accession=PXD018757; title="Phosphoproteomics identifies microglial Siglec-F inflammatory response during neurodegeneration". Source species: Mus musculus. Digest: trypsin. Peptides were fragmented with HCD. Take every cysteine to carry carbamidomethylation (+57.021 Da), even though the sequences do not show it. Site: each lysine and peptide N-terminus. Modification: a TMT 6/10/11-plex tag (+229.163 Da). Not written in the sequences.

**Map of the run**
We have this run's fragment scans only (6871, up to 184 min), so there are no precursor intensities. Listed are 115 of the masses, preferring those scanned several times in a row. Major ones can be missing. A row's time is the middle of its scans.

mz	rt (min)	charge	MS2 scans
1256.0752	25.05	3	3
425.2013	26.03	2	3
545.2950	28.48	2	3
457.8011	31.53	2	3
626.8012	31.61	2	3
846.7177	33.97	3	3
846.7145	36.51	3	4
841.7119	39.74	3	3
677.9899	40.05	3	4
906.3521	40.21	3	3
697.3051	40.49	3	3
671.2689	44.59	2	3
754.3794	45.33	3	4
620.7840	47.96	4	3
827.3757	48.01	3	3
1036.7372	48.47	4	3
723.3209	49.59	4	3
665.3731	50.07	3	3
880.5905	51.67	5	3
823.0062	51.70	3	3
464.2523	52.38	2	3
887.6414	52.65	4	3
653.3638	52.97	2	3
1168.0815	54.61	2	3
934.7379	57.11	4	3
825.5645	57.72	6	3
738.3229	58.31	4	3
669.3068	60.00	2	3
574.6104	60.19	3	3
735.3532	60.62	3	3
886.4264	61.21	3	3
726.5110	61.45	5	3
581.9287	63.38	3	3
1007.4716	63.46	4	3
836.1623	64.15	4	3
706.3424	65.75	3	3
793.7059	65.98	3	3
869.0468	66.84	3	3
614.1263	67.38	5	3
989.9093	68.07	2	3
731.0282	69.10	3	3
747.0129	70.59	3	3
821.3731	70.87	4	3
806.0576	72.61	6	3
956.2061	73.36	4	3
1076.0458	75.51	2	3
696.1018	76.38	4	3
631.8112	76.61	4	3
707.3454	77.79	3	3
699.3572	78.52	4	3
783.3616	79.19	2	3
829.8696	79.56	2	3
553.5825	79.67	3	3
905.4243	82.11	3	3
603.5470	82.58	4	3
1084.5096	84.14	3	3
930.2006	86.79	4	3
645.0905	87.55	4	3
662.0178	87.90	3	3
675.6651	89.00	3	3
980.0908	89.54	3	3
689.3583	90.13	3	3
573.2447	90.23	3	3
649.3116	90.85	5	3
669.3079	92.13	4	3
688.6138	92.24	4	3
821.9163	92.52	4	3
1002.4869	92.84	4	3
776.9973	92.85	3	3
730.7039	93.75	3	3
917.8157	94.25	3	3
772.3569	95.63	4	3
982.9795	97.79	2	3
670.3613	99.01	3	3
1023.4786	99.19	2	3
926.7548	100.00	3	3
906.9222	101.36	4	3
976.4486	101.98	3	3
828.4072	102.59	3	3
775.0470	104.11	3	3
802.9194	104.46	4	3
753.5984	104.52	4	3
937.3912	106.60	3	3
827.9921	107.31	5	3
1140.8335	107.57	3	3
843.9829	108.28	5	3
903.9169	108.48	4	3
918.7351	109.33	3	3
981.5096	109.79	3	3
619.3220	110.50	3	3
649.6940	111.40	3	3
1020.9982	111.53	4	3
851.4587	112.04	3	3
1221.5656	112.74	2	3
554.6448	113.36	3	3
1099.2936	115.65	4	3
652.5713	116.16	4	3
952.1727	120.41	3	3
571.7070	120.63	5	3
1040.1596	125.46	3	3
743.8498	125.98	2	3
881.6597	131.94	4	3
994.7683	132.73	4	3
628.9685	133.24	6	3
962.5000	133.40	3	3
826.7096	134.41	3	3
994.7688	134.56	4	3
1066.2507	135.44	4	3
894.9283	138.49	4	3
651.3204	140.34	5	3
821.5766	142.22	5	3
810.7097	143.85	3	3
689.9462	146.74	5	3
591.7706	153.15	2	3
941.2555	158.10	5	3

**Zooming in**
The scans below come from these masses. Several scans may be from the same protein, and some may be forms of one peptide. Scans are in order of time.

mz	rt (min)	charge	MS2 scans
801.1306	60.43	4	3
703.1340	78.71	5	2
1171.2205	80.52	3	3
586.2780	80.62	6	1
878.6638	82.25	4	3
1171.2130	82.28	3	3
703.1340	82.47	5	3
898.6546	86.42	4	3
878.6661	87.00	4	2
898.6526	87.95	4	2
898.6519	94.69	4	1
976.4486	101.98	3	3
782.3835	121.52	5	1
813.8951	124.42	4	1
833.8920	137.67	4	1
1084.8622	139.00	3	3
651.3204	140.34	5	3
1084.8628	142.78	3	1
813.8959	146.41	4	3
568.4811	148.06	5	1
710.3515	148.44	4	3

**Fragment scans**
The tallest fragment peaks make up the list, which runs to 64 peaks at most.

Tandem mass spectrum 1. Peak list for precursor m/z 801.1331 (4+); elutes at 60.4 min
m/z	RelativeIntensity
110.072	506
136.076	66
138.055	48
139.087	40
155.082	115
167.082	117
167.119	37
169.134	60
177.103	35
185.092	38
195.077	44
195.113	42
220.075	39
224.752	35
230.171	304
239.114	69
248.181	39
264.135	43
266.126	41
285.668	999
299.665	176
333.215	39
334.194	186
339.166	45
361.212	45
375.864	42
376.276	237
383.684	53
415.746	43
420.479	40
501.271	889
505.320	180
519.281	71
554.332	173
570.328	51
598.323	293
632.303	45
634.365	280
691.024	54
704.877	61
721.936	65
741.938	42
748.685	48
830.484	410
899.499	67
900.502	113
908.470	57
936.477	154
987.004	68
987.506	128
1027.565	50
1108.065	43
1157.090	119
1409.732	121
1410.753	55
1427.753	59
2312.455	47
Best match: MAS[+79.9663]PPPSGPPSAAHTPFHQS[+79.9663]PVEEK (prob. 85%); MASPPPS[+79.9663]GPPSAAHTPFHQS[+79.9663]PVEEK (prob. 10%)
Explained peaks for the leading candidate: 110.072 Imm-H | 155.082 int. GP | 167.082 int. PS-H2O | 167.119 int. PP-CO | 185.092 int. PS | 195.113 int. PP | 230.171 whole tag | 239.114 int. HT | 266.126 int. HQ | 333.215 a1 | 339.166 int. PPSG | 361.212 b1 | 376.276 y1 | 415.746 y5^2+ | 501.271 b3-H3PO4 | 505.320 y2 | 598.323 b4-H3PO4 | 634.365 y3 | 704.877 y10-H3PO4^2+ | 830.484 y5 | 899.499 y6-H3PO4 | 936.477 b8-H3PO4 | 987.004 y16-H3PO4^2+ | 987.506 y16-H3PO4^2+ 13C | 1027.565 y7-H3PO4

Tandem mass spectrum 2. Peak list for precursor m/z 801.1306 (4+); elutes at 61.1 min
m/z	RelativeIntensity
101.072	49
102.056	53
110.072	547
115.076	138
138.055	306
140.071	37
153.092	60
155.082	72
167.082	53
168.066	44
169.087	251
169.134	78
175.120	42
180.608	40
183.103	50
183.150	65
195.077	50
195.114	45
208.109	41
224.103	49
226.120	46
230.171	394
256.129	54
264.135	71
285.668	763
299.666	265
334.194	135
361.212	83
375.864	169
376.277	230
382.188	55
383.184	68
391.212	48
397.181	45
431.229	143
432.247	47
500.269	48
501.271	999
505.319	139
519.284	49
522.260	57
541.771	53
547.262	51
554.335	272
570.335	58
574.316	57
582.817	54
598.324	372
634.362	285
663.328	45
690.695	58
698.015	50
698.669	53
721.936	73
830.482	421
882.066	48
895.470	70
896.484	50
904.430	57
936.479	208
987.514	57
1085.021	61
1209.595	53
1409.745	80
Same precursor as scan 1. Shared peaks include that scan's b1, y1, y2, y3 and y5.
Best match: MAS[+79.9663]PPPSGPPSAAHTPFHQS[+79.9663]PVEEK (prob. 70%); MAS[+79.9663]PPPSGPPSAAHT[+79.9663]PFHQSPVEEK (prob. 10%)
Explained peaks for the leading candidate: 101.072 Imm-Q | 102.056 Imm-E | 110.072 Imm-H | 230.171 whole tag | 256.129 int. PSA | 361.212 b1 | 376.277 y1 | 382.188 int. PFH | 432.247 b2 | 501.271 b3-H3PO4 | 505.319 y2 | 582.817 y8-H3PO4^2+ | 598.324 b4-H3PO4 | 634.362 y3 | 830.482 y5 | 936.479 b8-H3PO4

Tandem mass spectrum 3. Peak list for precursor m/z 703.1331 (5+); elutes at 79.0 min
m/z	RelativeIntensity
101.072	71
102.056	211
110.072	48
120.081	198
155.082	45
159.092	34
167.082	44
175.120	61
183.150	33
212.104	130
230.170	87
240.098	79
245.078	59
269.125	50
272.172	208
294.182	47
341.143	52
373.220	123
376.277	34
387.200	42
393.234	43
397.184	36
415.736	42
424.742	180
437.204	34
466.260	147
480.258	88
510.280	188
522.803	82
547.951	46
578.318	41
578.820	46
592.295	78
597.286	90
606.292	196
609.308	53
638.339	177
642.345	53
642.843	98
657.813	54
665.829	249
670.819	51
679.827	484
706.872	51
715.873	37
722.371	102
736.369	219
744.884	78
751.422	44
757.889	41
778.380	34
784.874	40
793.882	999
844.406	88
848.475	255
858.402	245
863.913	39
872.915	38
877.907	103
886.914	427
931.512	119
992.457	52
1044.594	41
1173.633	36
Best match: YSEERESTFLDEGPNEQEIT[+79.9663]PLQHTPR (prob. 99%)
Explained peaks: 101.072 Imm-Q | 102.056 Imm-E | 110.072 Imm-H | 120.081 Imm-F | 155.082 int. GP | 175.120 y1 | 212.104 int. PN | 230.170 whole tag | 245.078 int. DE | 269.125 int. GPN | 272.172 y2 | 373.220 y3 | 393.234 b1 | 415.736 y7-H2O^2+ | 424.742 y7^2+ | 466.260 y8-H3PO4^2+ | 480.258 int. LQHT | 510.280 y4 | 522.803 y9-H3PO4^2+ | 597.286 b8-H2O^2+ | 606.292 b8^2+ | 609.308 b3 | 638.339 y5 | 670.819 b9-H2O^2+ | 679.827 b9^2+ | 715.873 y12-H3PO4^2+ | 736.369 b10^2+ | 751.422 y6 | 784.874 b11-H2O^2+ | 793.882 b11^2+ | 848.475 y7 | 858.402 b12^2+ | 877.907 b13-H2O^2+ | 886.914 b13^2+ | 931.512 y8-H3PO4 | 992.457 b15^2+ | 1044.594 y9-H3PO4 | 1173.633 y10-H3PO4

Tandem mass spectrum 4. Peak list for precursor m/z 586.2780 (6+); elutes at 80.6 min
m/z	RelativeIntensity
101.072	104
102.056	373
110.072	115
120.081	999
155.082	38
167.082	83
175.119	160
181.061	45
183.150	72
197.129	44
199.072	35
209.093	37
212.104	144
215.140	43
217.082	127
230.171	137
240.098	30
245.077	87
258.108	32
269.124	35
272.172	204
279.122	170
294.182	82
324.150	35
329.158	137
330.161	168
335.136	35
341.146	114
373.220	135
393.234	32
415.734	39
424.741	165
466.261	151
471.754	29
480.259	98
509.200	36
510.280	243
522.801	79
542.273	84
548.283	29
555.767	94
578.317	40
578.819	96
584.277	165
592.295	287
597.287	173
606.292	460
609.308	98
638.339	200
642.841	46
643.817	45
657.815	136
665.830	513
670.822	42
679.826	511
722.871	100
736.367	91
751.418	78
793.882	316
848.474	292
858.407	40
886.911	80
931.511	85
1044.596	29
Best match: YSEERESTFLDEGPNEQEIT[+79.9663]PLQHTPR via the M+1 peak (prob. 75%); YSEERESTFLDEGPN[+0.9840]EQEIT[+79.9663]PLQHTPR (prob. 15%); YSEERESTFLDEGPNEQ[+0.9840]EIT[+79.9663]PLQHTPR (prob. 5%)
Explained peaks for the leading candidate: 101.072 Imm-Q | 102.056 Imm-E | 110.072 Imm-H | 120.081 Imm-F | 155.082 int. GP | 175.119 y1 | 199.072 int. SE-H2O | 212.104 int. PN | 217.082 int. SE | 230.171 whole tag | 240.098 int. EQ-H2O | 245.077 int. DE | 258.108 int. EQ | 269.124 int. GPN | 272.172 y2 | 341.146 int. PNE | 373.220 y3 | 393.234 b1 | 415.734 y7-H2O^2+ | 424.741 y7^2+ | 466.261 y8-H3PO4^2+ | 480.259 int. LQHT | 510.280 y4 | 522.801 y9-H3PO4^2+ | 555.767 b7^2+ | 597.287 b8-H2O^2+ | 606.292 b8^2+ | 609.308 b3 | 638.339 y5 | 670.822 b9-H2O^2+ | 679.826 b9^2+ | 736.367 b10^2+ | 751.418 y6 | 793.882 b11^2+ | 848.474 y7 | 858.407 b12^2+ | 886.911 b13^2+ | 931.511 y8-H3PO4 | 1044.596 y9-H3PO4

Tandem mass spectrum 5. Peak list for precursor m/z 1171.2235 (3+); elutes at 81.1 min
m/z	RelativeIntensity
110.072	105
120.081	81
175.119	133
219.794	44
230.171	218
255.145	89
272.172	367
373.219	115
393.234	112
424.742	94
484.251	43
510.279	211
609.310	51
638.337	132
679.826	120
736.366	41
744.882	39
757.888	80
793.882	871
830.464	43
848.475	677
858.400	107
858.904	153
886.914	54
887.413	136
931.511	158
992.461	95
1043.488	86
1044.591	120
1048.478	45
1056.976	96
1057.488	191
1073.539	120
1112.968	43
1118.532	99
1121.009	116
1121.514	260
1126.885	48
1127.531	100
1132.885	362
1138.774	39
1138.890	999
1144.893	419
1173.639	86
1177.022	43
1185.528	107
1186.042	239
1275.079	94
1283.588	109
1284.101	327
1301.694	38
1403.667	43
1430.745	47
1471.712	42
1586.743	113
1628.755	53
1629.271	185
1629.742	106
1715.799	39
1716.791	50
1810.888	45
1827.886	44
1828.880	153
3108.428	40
The same neutral mass as scan 3, at another charge, but 2 min later. The peaks in common include scan 3's b15^2+, y1, y2, y3, y4, y5, y7 and y7^2+.
Best match: YSEERESTFLDEGPNEQEIT[+79.9663]PLQHTPR (prob. 99%)
Explained peaks: 110.072 Imm-H | 120.081 Imm-F | 175.119 y1 | 230.171 whole tag | 255.145 y2-NH3 | 272.172 y2 | 373.219 y3 | 393.234 b1 | 424.742 y7^2+ | 510.279 y4 | 609.310 b3 | 638.337 y5 | 679.826 b9^2+ | 736.366 b10^2+ | 793.882 b11^2+ | 830.464 y7-H2O | 848.475 y7 | 858.400 b12^2+ | 858.904 b12^2+ 13C | 886.914 b13^2+ | 931.511 y8-H3PO4 | 992.461 b15^2+ | 1044.591 y9-H3PO4 | 1048.478 b16-NH3^2+ | 1056.976 b16^2+ | 1121.009 b17^2+ | 1121.514 b17^2+ 13C | 1173.639 y10-H3PO4 | 1177.022 b18-NH3^2+ | 1185.528 b18^2+ | 1283.588 b20-H3PO4^2+ | 1301.694 y11-H3PO4 | 1430.745 y12-H3PO4 | 1586.743 b11 | 1715.799 b12 | 1716.791 b12 13C | 1827.886 y16-H3PO4

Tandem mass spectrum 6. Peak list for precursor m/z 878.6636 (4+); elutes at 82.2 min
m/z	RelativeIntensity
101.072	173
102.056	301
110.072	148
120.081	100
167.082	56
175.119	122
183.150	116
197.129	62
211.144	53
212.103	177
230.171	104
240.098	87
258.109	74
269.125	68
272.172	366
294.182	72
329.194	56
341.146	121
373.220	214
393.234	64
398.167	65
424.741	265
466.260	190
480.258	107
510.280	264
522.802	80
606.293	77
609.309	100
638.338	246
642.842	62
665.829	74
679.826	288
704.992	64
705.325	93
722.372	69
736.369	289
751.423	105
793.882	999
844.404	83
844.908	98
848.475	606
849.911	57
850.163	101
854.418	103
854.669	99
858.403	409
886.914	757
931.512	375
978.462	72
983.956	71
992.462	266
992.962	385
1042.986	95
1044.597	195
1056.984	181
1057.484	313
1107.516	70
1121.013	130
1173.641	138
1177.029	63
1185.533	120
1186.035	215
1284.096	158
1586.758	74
The same neutral mass as scan 3, at another charge, but 3 min later. Shared peaks include scan 3's y1, y2, y3, y4, y5, y6, y7 and y7^2+.
Best match: YSEERESTFLDEGPNEQEIT[+79.9663]PLQHTPR (prob. 99%)
Explained peaks: 101.072 Imm-Q | 102.056 Imm-E | 110.072 Imm-H | 120.081 Imm-F | 175.119 y1 | 183.150 int. PL-CO | 211.144 int. PL | 212.103 int. PN | 230.171 whole tag | 240.098 int. EQ-H2O | 258.109 int. EQ | 269.125 int. GPN | 272.172 y2 | 341.146 int. PNE | 373.220 y3 | 393.234 b1 | 398.167 int. EGPN | 424.741 y7^2+ | 466.260 y8-H3PO4^2+ | 480.258 int. LQHT | 510.280 y4 | 522.802 y9-H3PO4^2+ | 606.293 b8^2+ | 609.309 b3 | 638.338 y5 | 679.826 b9^2+ | 736.369 b10^2+ | 751.423 y6 | 793.882 b11^2+ | 848.475 y7 | 858.403 b12^2+ | 886.914 b13^2+ | 931.512 y8-H3PO4 | 983.956 b15-NH3^2+ | 992.462 b15^2+ | 992.962 b15^2+ 13C | 1044.597 y9-H3PO4 | 1056.984 b16^2+ | 1057.484 b16^2+ 13C | 1121.013 b17^2+ | 1173.641 y10-H3PO4 | 1177.029 b18-NH3^2+ | 1185.533 b18^2+ | 1186.035 b18^2+ 13C | 1586.758 b11

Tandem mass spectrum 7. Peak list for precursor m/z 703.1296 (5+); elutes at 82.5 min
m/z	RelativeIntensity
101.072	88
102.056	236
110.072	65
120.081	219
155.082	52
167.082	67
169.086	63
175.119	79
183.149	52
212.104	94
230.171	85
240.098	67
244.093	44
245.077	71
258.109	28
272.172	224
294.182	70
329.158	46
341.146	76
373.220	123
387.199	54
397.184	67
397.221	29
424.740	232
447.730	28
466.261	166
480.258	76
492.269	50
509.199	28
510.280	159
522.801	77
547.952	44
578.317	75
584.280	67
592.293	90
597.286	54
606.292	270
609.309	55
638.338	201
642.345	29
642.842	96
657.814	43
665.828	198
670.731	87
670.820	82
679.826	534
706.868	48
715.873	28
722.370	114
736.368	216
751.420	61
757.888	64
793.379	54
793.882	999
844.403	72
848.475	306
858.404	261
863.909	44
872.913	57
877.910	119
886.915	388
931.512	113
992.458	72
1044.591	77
The same neutral mass as scan 6, at another charge and at about the same time. Shared peaks include that scan's y1, y2, y3, y4, y5, y6, y7 and y7^2+.
Best match: YSEERESTFLDEGPNEQEIT[+79.9663]PLQHTPR (prob. 99%)
Explained peaks: 101.072 Imm-Q | 102.056 Imm-E | 110.072 Imm-H | 120.081 Imm-F | 155.082 int. GP | 175.119 y1 | 212.104 int. PN | 230.171 whole tag | 240.098 int. EQ-H2O | 244.093 int. NE | 245.077 int. DE | 258.109 int. EQ | 272.172 y2 | 341.146 int. PNE | 373.220 y3 | 424.740 y7^2+ | 447.730 b5^2+ | 466.261 y8-H3PO4^2+ | 480.258 int. LQHT | 492.269 y4-H2O | 510.280 y4 | 522.801 y9-H3PO4^2+ | 597.286 b8-H2O^2+ | 606.292 b8^2+ | 609.309 b3 | 638.338 y5 | 670.820 b9-H2O^2+ | 679.826 b9^2+ | 715.873 y12-H3PO4^2+ | 736.368 b10^2+ | 751.420 y6 | 793.882 b11^2+ | 848.475 y7 | 858.404 b12^2+ | 877.910 b13-H2O^2+ | 886.915 b13^2+ | 931.512 y8-H3PO4 | 992.458 b15^2+ | 1044.591 y9-H3PO4

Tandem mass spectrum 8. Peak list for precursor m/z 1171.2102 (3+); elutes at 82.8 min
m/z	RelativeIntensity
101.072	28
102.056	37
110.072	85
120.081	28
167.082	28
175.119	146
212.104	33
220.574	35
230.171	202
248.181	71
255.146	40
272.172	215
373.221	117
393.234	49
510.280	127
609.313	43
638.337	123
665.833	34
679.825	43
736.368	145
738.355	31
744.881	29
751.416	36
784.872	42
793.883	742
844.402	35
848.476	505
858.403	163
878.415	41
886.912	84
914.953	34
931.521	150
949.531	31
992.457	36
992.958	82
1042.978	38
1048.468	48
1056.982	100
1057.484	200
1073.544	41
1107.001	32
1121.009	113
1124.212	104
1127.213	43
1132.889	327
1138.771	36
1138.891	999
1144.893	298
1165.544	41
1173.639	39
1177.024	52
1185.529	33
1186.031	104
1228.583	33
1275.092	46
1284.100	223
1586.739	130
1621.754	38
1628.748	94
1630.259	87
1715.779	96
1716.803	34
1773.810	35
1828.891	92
The same neutral mass as scan 7, at another charge and at about the same time. Recurring here: scan 7's b15^2+, y1, y2, y3, y4, y5, y6 and y7.
Best match: YSEERESTFLDEGPNEQEIT[+79.9663]PLQHTPR (prob. 99%)
Explained peaks: 101.072 Imm-Q | 102.056 Imm-E | 110.072 Imm-H | 120.081 Imm-F | 175.119 y1 | 212.104 int. PN | 230.171 whole tag | 255.146 y2-NH3 | 272.172 y2 | 373.221 y3 | 393.234 b1 | 510.280 y4 | 609.313 b3 | 638.337 y5 | 679.825 b9^2+ | 736.368 b10^2+ | 738.355 b4 | 751.416 y6 | 784.872 b11-H2O^2+ | 793.883 b11^2+ | 848.476 y7 | 858.403 b12^2+ | 886.912 b13^2+ | 931.521 y8-H3PO4 | 992.457 b15^2+ | 992.958 b15^2+ 13C | 1048.468 b16-NH3^2+ | 1056.982 b16^2+ | 1057.484 b16^2+ 13C | 1121.009 b17^2+ | 1165.544 p-NH3^3+ | 1173.639 y10-H3PO4 | 1177.024 b18-NH3^2+ | 1185.529 b18^2+ | 1586.739 b11

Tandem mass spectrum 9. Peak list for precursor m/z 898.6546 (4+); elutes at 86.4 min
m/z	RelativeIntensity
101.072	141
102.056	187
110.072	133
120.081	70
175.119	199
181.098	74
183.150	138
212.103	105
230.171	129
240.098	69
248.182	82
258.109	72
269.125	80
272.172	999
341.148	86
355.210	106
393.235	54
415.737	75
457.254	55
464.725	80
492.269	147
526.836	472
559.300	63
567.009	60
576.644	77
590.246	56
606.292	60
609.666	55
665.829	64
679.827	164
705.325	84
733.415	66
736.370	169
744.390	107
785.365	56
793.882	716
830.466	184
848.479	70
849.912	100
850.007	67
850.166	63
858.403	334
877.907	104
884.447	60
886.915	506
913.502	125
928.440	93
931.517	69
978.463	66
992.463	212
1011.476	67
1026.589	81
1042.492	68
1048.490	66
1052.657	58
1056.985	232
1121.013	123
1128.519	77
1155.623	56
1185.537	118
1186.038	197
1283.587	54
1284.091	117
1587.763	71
Against scan 5, the neutral mass is about 79.94 Da heavier. Recurring here: that scan's b12^2+, b13^2+, b15^2+, b16^2+, b17^2+, b18^2+, y1 and y2.
Best match: YSEERESTFLDEGPNEQEIT[+79.9663]PLQHT[+79.9663]PR (prob. 99%)
Explained peaks: 101.072 Imm-Q | 102.056 Imm-E | 110.072 Imm-H | 120.081 Imm-F | 175.119 y1 | 212.103 int. PN | 230.171 whole tag | 240.098 int. EQ-H2O | 258.109 int. EQ | 269.125 int. GPN | 272.172 y2 | 341.148 int. PNE | 355.210 y3-H3PO4 | 393.235 b1 | 415.737 y7-H3PO4^2+ | 464.725 y7^2+ | 492.269 y4-H3PO4 | 590.246 y4 | 606.292 b8^2+ | 679.827 b9^2+ | 733.415 y6-H3PO4 | 736.370 b10^2+ | 785.365 b11-NH3^2+ | 793.882 b11^2+ | 830.466 y7-H3PO4 | 858.403 b12^2+ | 877.907 b13-H2O^2+ | 886.915 b13^2+ | 928.440 y7 | 992.463 b15^2+ | 1011.476 y8-H3PO4 | 1056.985 b16^2+ | 1121.013 b17^2+ | 1185.537 b18^2+ | 1186.038 b18^2+ 13C | 1283.587 b20-H3PO4^2+ | 1284.091 b20-H3PO4^2+ 13C

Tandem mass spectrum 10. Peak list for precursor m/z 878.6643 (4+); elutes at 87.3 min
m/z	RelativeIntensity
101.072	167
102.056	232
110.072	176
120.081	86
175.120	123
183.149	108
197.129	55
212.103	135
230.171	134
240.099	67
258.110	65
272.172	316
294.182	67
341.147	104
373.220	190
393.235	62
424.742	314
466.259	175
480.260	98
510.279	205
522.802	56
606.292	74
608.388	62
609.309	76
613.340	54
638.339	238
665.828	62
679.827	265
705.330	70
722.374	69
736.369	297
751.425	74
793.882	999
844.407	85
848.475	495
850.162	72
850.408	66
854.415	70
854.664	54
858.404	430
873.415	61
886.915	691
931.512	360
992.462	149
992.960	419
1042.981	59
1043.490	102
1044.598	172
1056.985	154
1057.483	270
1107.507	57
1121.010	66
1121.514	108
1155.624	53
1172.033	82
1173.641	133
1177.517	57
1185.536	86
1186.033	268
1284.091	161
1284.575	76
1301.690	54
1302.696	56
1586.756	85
The same neutral mass as scan 3, in a different charge state, but 8 min later. Shared peaks include that scan's y1, y2, y3, y4, y5, y6, y7 and y7^2+.
Best match: YSEERESTFLDEGPNEQEIT[+79.9663]PLQHTPR (prob. 99%)
Explained peaks: 101.072 Imm-Q | 102.056 Imm-E | 110.072 Imm-H | 120.081 Imm-F | 175.120 y1 | 212.103 int. PN | 230.171 whole tag | 240.099 int. EQ-H2O | 258.110 int. EQ | 272.172 y2 | 341.147 int. PNE | 373.220 y3 | 393.235 b1 | 424.742 y7^2+ | 466.259 y8-H3PO4^2+ | 480.260 int. LQHT | 510.279 y4 | 522.802 y9-H3PO4^2+ | 606.292 b8^2+ | 609.309 b3 | 638.339 y5 | 679.827 b9^2+ | 736.369 b10^2+ | 751.425 y6 | 793.882 b11^2+ | 848.475 y7 | 858.404 b12^2+ | 886.915 b13^2+ | 931.512 y8-H3PO4 | 992.462 b15^2+ | 1044.598 y9-H3PO4 | 1056.985 b16^2+ | 1057.483 b16^2+ 13C | 1121.010 b17^2+ | 1121.514 b17^2+ 13C | 1173.641 y10-H3PO4 | 1185.536 b18^2+ | 1301.690 y11-H3PO4 | 1302.696 y11-H3PO4 13C | 1586.756 b11

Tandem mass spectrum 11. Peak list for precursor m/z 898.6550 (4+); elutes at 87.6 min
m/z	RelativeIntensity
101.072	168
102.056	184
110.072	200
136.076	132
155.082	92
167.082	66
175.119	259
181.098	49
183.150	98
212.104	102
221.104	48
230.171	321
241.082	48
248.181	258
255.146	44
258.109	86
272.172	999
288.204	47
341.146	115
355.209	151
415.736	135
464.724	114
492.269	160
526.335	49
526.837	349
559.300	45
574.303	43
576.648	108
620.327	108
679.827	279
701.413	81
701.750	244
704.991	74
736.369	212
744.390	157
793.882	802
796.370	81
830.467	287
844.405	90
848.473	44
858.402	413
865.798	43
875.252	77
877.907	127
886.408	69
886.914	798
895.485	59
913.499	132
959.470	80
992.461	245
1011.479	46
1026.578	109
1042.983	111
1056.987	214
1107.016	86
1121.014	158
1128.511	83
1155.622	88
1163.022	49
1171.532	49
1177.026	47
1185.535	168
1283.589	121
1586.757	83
Same precursor as scan 9. Shared peaks include scan 9's b13^2+, b15^2+, b16^2+, b17^2+, b18^2+, y1, y2 and y7^2+.
Best match: YSEERESTFLDEGPNEQEIT[+79.9663]PLQHT[+79.9663]PR (prob. 99%)
Explained peaks: 101.072 Imm-Q | 102.056 Imm-E | 110.072 Imm-H | 136.076 Imm-Y | 155.082 int. GP | 175.119 y1 | 212.104 int. PN | 230.171 whole tag | 255.146 y2-NH3 | 258.109 int. EQ | 272.172 y2 | 341.146 int. PNE | 355.209 y3-H3PO4 | 415.736 y7-H3PO4^2+ | 464.724 y7^2+ | 492.269 y4-H3PO4 | 620.327 y5-H3PO4 | 679.827 b9^2+ | 736.369 b10^2+ | 793.882 b11^2+ | 830.467 y7-H3PO4 | 858.402 b12^2+ | 877.907 b13-H2O^2+ | 886.914 b13^2+ | 992.461 b15^2+ | 1011.479 y8-H3PO4 | 1056.987 b16^2+ | 1121.014 b17^2+ | 1177.026 b18-NH3^2+ | 1185.535 b18^2+ | 1283.589 b20-H3PO4^2+ | 1586.757 b11

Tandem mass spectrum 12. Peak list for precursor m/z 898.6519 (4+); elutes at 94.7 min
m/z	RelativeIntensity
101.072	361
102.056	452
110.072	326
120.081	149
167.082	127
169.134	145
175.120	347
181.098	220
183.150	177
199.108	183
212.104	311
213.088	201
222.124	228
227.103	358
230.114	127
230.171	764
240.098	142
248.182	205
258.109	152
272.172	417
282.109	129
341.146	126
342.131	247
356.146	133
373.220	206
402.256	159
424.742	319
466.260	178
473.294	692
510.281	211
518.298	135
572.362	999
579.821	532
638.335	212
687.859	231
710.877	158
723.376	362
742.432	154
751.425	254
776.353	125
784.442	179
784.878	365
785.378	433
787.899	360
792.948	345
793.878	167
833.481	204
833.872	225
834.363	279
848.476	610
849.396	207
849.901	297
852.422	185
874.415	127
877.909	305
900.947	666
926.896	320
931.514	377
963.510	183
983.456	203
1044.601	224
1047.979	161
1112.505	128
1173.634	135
Compared with scan 5, the neutral mass is about 79.93 Da heavier. The peaks in common include scan 5's y1, y2, y3, y4, y5, y7 and y7^2+. Shifted by that mass, divided by the ion's charge: scan 5's b13^2+ to 926.896.
Best match: YS[+79.9663]EERESTFLDEGPNEQEIT[+79.9663]PLQHTPR (prob. 70%); YSEERES[+79.9663]TFLDEGPNEQEIT[+79.9663]PLQHTPR (prob. 15%); YSEEREST[+79.9663]FLDEGPNEQEIT[+79.9663]PLQHTPR (prob. 15%)
Explained peaks for the leading candidate: 101.072 Imm-Q | 102.056 Imm-E | 110.072 Imm-H | 120.081 Imm-F | 175.120 y1 | 230.171 whole tag | 272.172 y2 | 341.146 int. PNE | 373.220 y3 | 424.742 y7^2+ | 466.260 y8-H3PO4^2+ | 510.281 y4 | 638.335 y5 | 751.425 y6 | 776.353 b10^2+ | 784.878 b11-H3PO4^2+ | 785.378 b11-H3PO4^2+ 13C | 833.872 b11^2+ | 848.476 y7 | 849.396 b12-H3PO4^2+ | 849.901 b12-H3PO4^2+ 13C | 877.909 b13-H3PO4^2+ | 926.896 b13^2+ | 931.514 y8-H3PO4 | 983.456 b15-H3PO4^2+ | 1044.601 y9-H3PO4 | 1047.979 b16-H3PO4^2+ | 1173.634 y10-H3PO4

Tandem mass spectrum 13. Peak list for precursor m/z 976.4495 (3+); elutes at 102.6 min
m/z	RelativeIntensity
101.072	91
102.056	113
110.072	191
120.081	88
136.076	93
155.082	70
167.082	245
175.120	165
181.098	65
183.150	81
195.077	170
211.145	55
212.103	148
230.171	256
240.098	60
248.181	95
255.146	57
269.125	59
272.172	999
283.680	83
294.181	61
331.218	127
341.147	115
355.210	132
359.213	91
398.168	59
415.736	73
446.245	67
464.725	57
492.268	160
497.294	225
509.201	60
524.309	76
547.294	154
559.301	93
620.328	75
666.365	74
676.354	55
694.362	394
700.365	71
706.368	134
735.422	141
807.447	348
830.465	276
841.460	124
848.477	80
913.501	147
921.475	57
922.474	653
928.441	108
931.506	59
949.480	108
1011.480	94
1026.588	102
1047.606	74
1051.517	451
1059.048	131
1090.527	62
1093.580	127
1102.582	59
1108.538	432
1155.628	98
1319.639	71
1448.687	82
Relative to scan 9, this peptide measures about 664.26 Da lighter. Recurring here: that scan's y1, y2, y7 and y7^2+.
Best match: ESTFLDEGPNEQEIT[+79.9663]PLQHT[+79.9663]PR (prob. 99%)
Explained peaks: 101.072 Imm-Q | 102.056 Imm-E | 110.072 Imm-H | 120.081 Imm-F | 155.082 int. GP | 175.120 y1 | 183.150 int. PL-CO | 211.145 int. PL | 212.103 int. PN | 230.171 whole tag | 255.146 y2-NH3 | 269.125 int. GPN | 272.172 y2 | 331.218 a1 | 341.147 int. PNE | 355.210 y3-H3PO4 | 359.213 b1 | 398.168 int. EGPN | 415.736 y7-H3PO4^2+ | 446.245 b2 | 464.725 y7^2+ | 492.268 y4-H3PO4 | 547.294 b3 | 620.328 y5-H3PO4 | 666.365 a4 | 676.354 b4-H2O | 694.362 b4 | 807.447 b5 | 830.465 y7-H3PO4 | 922.474 b6 | 928.441 y7 | 1011.480 y8-H3PO4 | 1051.517 b7 | 1090.527 b8-H2O | 1108.538 b8 | 1319.639 b10 | 1448.687 b11

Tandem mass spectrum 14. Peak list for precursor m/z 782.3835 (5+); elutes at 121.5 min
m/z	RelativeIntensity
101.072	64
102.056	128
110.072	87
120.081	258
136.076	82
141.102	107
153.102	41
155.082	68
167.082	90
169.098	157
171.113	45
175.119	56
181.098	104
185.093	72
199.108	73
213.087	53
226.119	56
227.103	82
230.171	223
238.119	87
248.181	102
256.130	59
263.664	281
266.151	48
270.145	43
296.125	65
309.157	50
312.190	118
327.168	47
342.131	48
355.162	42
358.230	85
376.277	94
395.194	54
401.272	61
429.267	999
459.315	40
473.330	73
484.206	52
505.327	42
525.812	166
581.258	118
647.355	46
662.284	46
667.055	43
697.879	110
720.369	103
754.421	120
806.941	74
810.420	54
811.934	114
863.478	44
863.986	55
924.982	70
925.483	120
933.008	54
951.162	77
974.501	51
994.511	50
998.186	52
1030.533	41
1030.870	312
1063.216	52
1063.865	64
Best match: GAAPPPAASGHRELALS[+79.9663]S[+79.9663]PEDLTQDFEELKR (prob. 85%)
Explained peaks: 101.072 Imm-Q | 102.056 Imm-E | 110.072 Imm-H | 120.081 Imm-F | 175.119 y1 | 230.171 whole tag | 266.151 int. APP | 327.168 int. PAAS | 342.131 int. PED | 358.230 b2 | 401.272 a3 | 429.267 b3 | 525.812 y6^2+ | 647.355 y8^2+ | 697.879 y9^2+ | 754.421 y10^2+ | 806.941 b15^2+ | 811.934 y11^2+ | 863.478 b16^2+ | 863.986 b16^2+ 13C | 924.982 y13^2+ | 925.483 y13^2+ 13C

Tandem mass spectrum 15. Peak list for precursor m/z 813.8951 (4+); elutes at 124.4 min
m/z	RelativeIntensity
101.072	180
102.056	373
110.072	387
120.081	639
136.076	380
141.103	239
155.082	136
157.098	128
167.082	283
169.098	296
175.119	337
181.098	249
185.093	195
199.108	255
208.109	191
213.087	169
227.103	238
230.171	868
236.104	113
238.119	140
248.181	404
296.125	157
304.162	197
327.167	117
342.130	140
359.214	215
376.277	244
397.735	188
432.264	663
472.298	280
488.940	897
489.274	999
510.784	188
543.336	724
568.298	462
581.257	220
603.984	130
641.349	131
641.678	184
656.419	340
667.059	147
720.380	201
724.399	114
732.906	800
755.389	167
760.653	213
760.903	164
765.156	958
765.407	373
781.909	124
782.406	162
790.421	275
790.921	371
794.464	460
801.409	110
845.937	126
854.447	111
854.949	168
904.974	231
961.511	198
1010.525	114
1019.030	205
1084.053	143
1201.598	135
Best match: ELALS[+79.9663]S[+79.9663]PEDLTQDFEELKREER (prob. 99%)
Explained peaks: 101.072 Imm-Q | 102.056 Imm-E | 120.081 Imm-F | 175.119 y1 | 230.171 whole tag | 304.162 y2 | 342.130 int. PED | 359.214 b1 | 472.298 b2 | 488.940 y9^3+ | 489.274 y9^3+ 13C | 543.336 b3 | 641.349 y13^3+ | 641.678 y13^3+ 13C | 656.419 b4 | 724.399 y9-NH3^2+ | 732.906 y9^2+ | 781.909 y10-NH3^2+ | 782.406 y10-NH3^2+ 13C | 790.421 y10^2+ | 790.921 y10^2+ 13C | 845.937 y11-NH3^2+ | 854.447 y11^2+ | 854.949 y11^2+ 13C | 904.974 y12^2+ | 961.511 y13^2+ | 1019.030 y14^2+

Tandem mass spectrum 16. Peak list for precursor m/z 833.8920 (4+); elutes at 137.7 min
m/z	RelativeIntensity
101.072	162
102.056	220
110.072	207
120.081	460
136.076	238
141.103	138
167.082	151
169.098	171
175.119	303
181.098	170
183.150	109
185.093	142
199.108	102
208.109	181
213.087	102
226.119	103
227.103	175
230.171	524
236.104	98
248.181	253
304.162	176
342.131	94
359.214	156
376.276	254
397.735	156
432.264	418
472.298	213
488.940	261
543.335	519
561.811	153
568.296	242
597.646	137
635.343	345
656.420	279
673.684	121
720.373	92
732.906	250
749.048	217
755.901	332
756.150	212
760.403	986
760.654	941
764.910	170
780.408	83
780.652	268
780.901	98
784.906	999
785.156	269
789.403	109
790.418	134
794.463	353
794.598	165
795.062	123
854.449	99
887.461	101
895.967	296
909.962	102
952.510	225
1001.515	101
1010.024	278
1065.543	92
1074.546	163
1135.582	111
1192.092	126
Against scan 15, this peptide measures about 79.99 Da heavier. The peaks in common include scan 15's b3, b4, y1, y2, y9^2+, y9^3+, y10^2+ and y11^2+.
Best match: ELALS[+79.9663]S[+79.9663]PEDLT[+79.9663]QDFEELKREER (prob. 95%)
Explained peaks: 101.072 Imm-Q | 102.056 Imm-E | 120.081 Imm-F | 175.119 y1 | 230.171 whole tag | 304.162 y2 | 342.131 int. PED | 359.214 b1 | 472.298 b2 | 488.940 y9^3+ | 543.335 b3 | 656.420 b4 | 732.906 y9^2+ | 790.418 y10^2+ | 854.449 y11^2+ | 895.967 y12-H3PO4^2+ | 952.510 y13-H3PO4^2+ | 1010.024 y14-H3PO4^2+ | 1074.546 y15-H3PO4^2+

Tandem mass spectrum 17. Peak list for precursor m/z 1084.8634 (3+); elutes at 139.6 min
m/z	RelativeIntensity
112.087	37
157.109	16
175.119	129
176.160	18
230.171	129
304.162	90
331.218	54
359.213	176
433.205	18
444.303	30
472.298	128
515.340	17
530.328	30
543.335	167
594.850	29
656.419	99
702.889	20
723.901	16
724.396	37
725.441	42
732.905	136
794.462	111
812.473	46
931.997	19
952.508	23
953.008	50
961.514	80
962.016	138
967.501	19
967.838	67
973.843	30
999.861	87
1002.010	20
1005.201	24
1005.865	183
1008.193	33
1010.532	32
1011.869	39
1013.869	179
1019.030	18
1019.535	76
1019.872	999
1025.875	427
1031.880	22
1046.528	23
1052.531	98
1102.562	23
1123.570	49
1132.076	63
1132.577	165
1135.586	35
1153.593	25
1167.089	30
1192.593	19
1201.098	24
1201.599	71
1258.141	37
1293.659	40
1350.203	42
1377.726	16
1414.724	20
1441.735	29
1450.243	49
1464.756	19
Same neutral mass as scan 15, in a different charge state, but 15 min later. The peaks in common include scan 15's b2, b3, b4, y1, y2, y9^2+, y13^2+ and y14^2+.
Best match: ELALS[+79.9663]S[+79.9663]PEDLTQDFEELKREER (prob. 70%); ELALSS[+79.9663]PEDLT[+79.9663]QDFEELKREER (prob. 20%); ELALS[+79.9663]SPEDLT[+79.9663]QDFEELKREER (prob. 10%)
Explained peaks for the leading candidate: 112.087 Imm-R-NH3 | 157.109 y1-H2O | 175.119 y1 | 230.171 whole tag | 304.162 y2 | 331.218 a1 | 359.213 b1 | 433.205 y3 | 444.303 a2 | 472.298 b2 | 515.340 a3 | 530.328 y6^2+ | 543.335 b3 | 594.850 y7^2+ | 656.419 b4 | 723.901 y9-H2O^2+ | 724.396 y9-NH3^2+ | 725.441 b5-H3PO4 | 732.905 y9^2+ | 952.508 y13-H2O^2+ | 953.008 y13-NH3^2+ | 961.514 y13^2+ | 962.016 y13^2+ 13C | 1019.030 y14^2+ | 1123.570 y16-NH3^2+ | 1132.076 y16^2+ | 1132.577 y16^2+ 13C

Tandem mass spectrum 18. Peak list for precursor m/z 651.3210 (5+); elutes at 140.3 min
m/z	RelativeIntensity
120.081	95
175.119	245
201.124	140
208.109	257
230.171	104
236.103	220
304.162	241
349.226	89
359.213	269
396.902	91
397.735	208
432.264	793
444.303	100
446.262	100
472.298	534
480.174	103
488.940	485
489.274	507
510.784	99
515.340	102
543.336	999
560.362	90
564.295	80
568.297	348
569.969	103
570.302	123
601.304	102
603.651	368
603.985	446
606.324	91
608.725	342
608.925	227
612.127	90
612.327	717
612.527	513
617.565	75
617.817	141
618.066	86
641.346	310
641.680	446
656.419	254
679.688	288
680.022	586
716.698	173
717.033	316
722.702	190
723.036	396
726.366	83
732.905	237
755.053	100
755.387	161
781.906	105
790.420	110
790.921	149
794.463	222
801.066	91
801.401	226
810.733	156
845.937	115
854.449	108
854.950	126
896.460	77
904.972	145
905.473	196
Same neutral mass as scan 15, in a different charge state, but 16 min later. Recurring here: scan 15's y1, y2, y9^2+, y9^3+, y10^2+, y11^2+, y12^2+ and y13^3+.
Best match: ELALS[+79.9663]S[+79.9663]PEDLTQDFEELKREER (prob. 95%)
Explained peaks: 120.081 Imm-F | 175.119 y1 | 230.171 whole tag | 304.162 y2 | 359.213 b1 | 396.902 y7^3+ | 444.303 a2 | 472.298 b2 | 488.940 y9^3+ | 489.274 y9^3+ 13C | 515.340 a3 | 543.336 b3 | 569.969 y11^3+ | 570.302 y11^3+ 13C | 603.651 y12^3+ | 603.985 y12^3+ 13C | 641.346 y13^3+ | 641.680 y13^3+ 13C | 656.419 b4 | 679.688 y14^3+ | 680.022 y14^3+ 13C | 722.702 y15^3+ | 723.036 y15^3+ 13C | 732.905 y9^2+ | 755.053 y16^3+ | 755.387 y16^3+ 13C | 781.906 y10-NH3^2+ | 790.420 y10^2+ | 790.921 y10^2+ 13C | 845.937 y11-NH3^2+ | 854.449 y11^2+ | 854.950 y11^2+ 13C | 896.460 y12-NH3^2+ | 904.972 y12^2+ | 905.473 y12^2+ 13C

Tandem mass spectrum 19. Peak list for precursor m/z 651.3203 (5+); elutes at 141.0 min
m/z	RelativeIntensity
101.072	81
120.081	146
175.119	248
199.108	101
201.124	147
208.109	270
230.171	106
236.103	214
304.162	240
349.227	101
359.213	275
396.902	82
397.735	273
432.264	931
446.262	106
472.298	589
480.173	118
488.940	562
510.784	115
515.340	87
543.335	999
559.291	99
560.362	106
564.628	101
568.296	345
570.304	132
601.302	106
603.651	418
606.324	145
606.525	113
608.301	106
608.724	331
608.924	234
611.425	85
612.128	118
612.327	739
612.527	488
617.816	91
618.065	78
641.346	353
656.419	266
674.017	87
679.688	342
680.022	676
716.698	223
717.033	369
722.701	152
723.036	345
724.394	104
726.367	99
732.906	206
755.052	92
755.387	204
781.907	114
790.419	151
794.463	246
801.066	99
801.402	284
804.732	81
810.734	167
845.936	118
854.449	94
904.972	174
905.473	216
Same precursor as scan 18. The peaks in common include that scan's y10^2+, y11^2+, y12^2+, y12^3+, y13^3+, y14^3+, y15^3+ and y16^3+.
Best match: ELALS[+79.9663]S[+79.9663]PEDLTQDFEELKREER (prob. 95%)
Explained peaks: 101.072 Imm-Q | 120.081 Imm-F | 175.119 y1 | 230.171 whole tag | 304.162 y2 | 359.213 b1 | 396.902 y7^3+ | 472.298 b2 | 488.940 y9^3+ | 515.340 a3 | 543.335 b3 | 603.651 y12^3+ | 641.346 y13^3+ | 656.419 b4 | 679.688 y14^3+ | 680.022 y14^3+ 13C | 722.701 y15^3+ | 723.036 y15^3+ 13C | 724.394 y9-NH3^2+ | 732.906 y9^2+ | 755.052 y16^3+ | 755.387 y16^3+ 13C | 781.907 y10-NH3^2+ | 790.419 y10^2+ | 845.936 y11-NH3^2+ | 854.449 y11^2+ | 904.972 y12^2+ | 905.473 y12^2+ 13C

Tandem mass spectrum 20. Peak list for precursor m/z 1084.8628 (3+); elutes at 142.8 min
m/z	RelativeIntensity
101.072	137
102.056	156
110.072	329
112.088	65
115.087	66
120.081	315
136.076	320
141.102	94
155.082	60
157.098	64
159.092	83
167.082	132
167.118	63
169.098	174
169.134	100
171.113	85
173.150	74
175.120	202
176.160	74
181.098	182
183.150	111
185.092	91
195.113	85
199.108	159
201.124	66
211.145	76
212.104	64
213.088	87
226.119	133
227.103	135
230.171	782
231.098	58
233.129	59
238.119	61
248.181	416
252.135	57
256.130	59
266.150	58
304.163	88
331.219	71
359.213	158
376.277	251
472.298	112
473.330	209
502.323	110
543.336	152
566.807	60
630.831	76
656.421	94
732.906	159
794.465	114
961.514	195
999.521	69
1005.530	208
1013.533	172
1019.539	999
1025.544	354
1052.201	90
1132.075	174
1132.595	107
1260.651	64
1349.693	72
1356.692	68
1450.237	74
Same neutral mass as scan 19, at another charge, but 2 min later. Shared peaks include that scan's b1, b2, b3, b4, y1, y2 and y9^2+.
Best match: ELALS[+79.9663]S[+79.9663]PEDLTQDFEELKREER (prob. 90%)
Explained peaks: 101.072 Imm-Q | 102.056 Imm-E | 112.088 Imm-R-NH3 | 120.081 Imm-F | 175.120 y1 | 230.171 whole tag | 304.163 y2 | 331.219 a1 | 359.213 b1 | 472.298 b2 | 543.336 b3 | 656.421 b4 | 732.906 y9^2+ | 961.514 y13^2+ | 1052.201 p-H3PO4^3+ | 1132.075 y16^2+

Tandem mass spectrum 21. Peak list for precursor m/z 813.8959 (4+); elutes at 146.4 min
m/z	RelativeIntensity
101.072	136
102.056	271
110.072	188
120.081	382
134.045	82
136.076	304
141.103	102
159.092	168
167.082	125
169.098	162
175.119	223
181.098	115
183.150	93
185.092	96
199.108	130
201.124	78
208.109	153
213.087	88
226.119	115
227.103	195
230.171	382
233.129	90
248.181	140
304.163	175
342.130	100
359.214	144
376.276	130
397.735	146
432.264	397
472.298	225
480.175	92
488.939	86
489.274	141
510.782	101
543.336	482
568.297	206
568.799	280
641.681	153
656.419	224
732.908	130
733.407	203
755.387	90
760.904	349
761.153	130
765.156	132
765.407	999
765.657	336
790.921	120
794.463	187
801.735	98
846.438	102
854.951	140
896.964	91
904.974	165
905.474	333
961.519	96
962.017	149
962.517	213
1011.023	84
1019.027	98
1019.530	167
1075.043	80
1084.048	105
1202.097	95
The same precursor as scan 15, but 22 min later. Shared peaks include scan 15's b4, y1, y2, y9^2+, y9^3+, y12^2+, y13^2+ and y14^2+.
Best match: ELALS[+79.9663]S[+79.9663]PEDLTQDFEELKREER (prob. 90%)
Explained peaks: 101.072 Imm-Q | 102.056 Imm-E | 120.081 Imm-F | 175.119 y1 | 230.171 whole tag | 304.163 y2 | 342.130 int. PED | 359.214 b1 | 472.298 b2 | 488.939 y9^3+ | 489.274 y9^3+ 13C | 543.336 b3 | 656.419 b4 | 732.908 y9^2+ | 733.407 y9^2+ 13C | 904.974 y12^2+ | 905.474 y12^2+ 13C | 961.519 y13^2+ | 962.017 y13^2+ 13C | 962.517 y13^2+ 13C2 | 1019.027 y14^2+ | 1019.530 y14^2+ 13C | 1075.043 y15-NH3^2+

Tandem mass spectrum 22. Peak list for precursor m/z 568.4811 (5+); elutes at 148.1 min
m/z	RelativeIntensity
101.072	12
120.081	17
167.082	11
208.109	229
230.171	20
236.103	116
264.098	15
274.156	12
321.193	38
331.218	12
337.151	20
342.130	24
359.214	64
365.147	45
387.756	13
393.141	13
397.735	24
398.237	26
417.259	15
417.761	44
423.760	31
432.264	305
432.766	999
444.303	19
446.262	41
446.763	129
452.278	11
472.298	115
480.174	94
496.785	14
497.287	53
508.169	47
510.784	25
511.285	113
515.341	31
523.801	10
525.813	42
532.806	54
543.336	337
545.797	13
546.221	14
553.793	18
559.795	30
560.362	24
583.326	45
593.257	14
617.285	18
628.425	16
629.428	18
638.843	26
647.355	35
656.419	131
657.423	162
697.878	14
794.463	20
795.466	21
Against scan 15, the neutral mass is about 414.18 Da lighter. Recurring here: that scan's b1, b2, b3 and b4. Moved by the same mass, divided by the ion's charge: that scan's y9^2+ to 525.813 (y6^2+ here), y10^2+ to 583.326 (y7^2+ here), y11^2+ to 647.355 (y8^2+ here), y12^2+ to 697.878 (y9^2+ here).
Best match: ELALS[+79.9663]S[+79.9663]PEDLTQDFEELKR (prob. 95%)
Explained peaks: 101.072 Imm-Q | 120.081 Imm-F | 230.171 whole tag | 331.218 a1 | 342.130 int. PED | 359.214 b1 | 387.756 y4^2+ | 444.303 a2 | 452.278 y5^2+ | 472.298 b2 | 515.341 a3 | 525.813 y6^2+ | 543.336 b3 | 583.326 y7^2+ | 628.425 a4 | 638.843 y8-NH3^2+ | 647.355 y8^2+ | 656.419 b4 | 697.878 y9^2+

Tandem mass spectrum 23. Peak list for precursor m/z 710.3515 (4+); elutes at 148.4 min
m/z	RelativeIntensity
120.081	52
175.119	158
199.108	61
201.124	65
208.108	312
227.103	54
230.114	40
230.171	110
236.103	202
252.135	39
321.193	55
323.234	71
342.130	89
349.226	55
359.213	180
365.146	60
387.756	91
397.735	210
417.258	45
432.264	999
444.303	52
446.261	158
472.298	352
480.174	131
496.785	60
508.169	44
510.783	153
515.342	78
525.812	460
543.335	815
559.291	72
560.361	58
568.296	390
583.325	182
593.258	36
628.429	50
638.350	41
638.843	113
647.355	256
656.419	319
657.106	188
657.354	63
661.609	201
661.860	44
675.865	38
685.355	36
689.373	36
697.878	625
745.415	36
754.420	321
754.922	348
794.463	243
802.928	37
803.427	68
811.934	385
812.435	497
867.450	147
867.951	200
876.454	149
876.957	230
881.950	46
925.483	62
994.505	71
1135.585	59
The same neutral mass as scan 22, at another charge and at about the same time. Recurring here: scan 22's b2, b3, b4, y4^2+, y6^2+, y7^2+, y8^2+ and y9^2+.
Best match: ELALS[+79.9663]S[+79.9663]PEDLTQDFEELKR (prob. 98%)
Explained peaks: 120.081 Imm-F | 175.119 y1 | 199.108 int. PE-CO | 227.103 int. PE | 230.114 int. TQ | 230.171 whole tag | 323.234 y3^2+ | 342.130 int. PED | 359.213 b1 | 387.756 y4^2+ | 444.303 a2 | 472.298 b2 | 515.342 a3 | 525.812 y6^2+ | 543.335 b3 | 583.325 y7^2+ | 628.429 y3-NH3 | 638.350 y8-H2O^2+ | 638.843 y8-NH3^2+ | 647.355 y8^2+ | 656.419 b4 | 697.878 y9^2+ | 745.415 y10-H2O^2+ | 754.420 y10^2+ | 754.922 y10^2+ 13C | 802.928 y11-H2O^2+ | 803.427 y11-NH3^2+ | 811.934 y11^2+ | 812.435 y11^2+ 13C | 867.450 y12-H2O^2+ | 867.951 y12-H2O^2+ 13C | 876.454 y12^2+ | 876.957 y12^2+ 13C

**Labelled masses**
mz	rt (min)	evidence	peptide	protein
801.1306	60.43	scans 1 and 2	MAS[+79.9663]PPPSGPPSAAHTPFHQS[+79.9663]PVEEK (site uncertain)	Map1a
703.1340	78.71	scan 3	YSEERESTFLDEGPNEQEIT[+79.9663]PLQHTPR	Map1a
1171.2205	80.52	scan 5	YSEERESTFLDEGPNEQEIT[+79.9663]PLQHTPR	Map1a
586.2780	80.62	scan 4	YSEERESTFLDEGPNEQEIT[+79.9663]PLQHTPR via the M+1 peak (uncertain)	Map1a
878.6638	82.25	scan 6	YSEERESTFLDEGPNEQEIT[+79.9663]PLQHTPR	Map1a
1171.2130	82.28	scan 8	YSEERESTFLDEGPNEQEIT[+79.9663]PLQHTPR	Map1a
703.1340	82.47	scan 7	YSEERESTFLDEGPNEQEIT[+79.9663]PLQHTPR	Map1a
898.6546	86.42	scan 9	YSEERESTFLDEGPNEQEIT[+79.9663]PLQHT[+79.9663]PR	Map1a
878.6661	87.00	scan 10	YSEERESTFLDEGPNEQEIT[+79.9663]PLQHTPR	Map1a
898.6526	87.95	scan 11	YSEERESTFLDEGPNEQEIT[+79.9663]PLQHT[+79.9663]PR	Map1a
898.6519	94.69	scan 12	YS[+79.9663]EERESTFLDEGPNEQEIT[+79.9663]PLQHTPR (site uncertain)	Map1a
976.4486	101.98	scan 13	ESTFLDEGPNEQEIT[+79.9663]PLQHT[+79.9663]PR	Map1a
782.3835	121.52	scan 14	GAAPPPAASGHRELALS[+79.9663]S[+79.9663]PEDLTQDFEELKR	Map1a
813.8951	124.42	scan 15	ELALS[+79.9663]S[+79.9663]PEDLTQDFEELKREER	Map1a
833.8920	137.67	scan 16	ELALS[+79.9663]S[+79.9663]PEDLT[+79.9663]QDFEELKREER	Map1a
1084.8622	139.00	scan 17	ELALS[+79.9663]S[+79.9663]PEDLTQDFEELKREER (site uncertain)	Map1a
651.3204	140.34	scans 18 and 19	ELALS[+79.9663]S[+79.9663]PEDLTQDFEELKREER	Map1a
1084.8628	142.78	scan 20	ELALS[+79.9663]S[+79.9663]PEDLTQDFEELKREER	Map1a
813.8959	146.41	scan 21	ELALS[+79.9663]S[+79.9663]PEDLTQDFEELKREER	Map1a
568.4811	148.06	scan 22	ELALS[+79.9663]S[+79.9663]PEDLTQDFEELKR	Map1a
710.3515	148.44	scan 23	ELALS[+79.9663]S[+79.9663]PEDLTQDFEELKR	Map1a

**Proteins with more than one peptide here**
- Scans 1, 2, 3, 4, 5, 6, 7, 8, 9, 10, 11, 12, 13, 14, 15, 16, 17, 18, 19, 20, 21, 22 and 23: 6 peptides of Microtubule-associated protein 1A (Map1a, Q9QYR6). These scans cover residues 510-543, 989-1013 and 1693-1719 of its 2776 residues.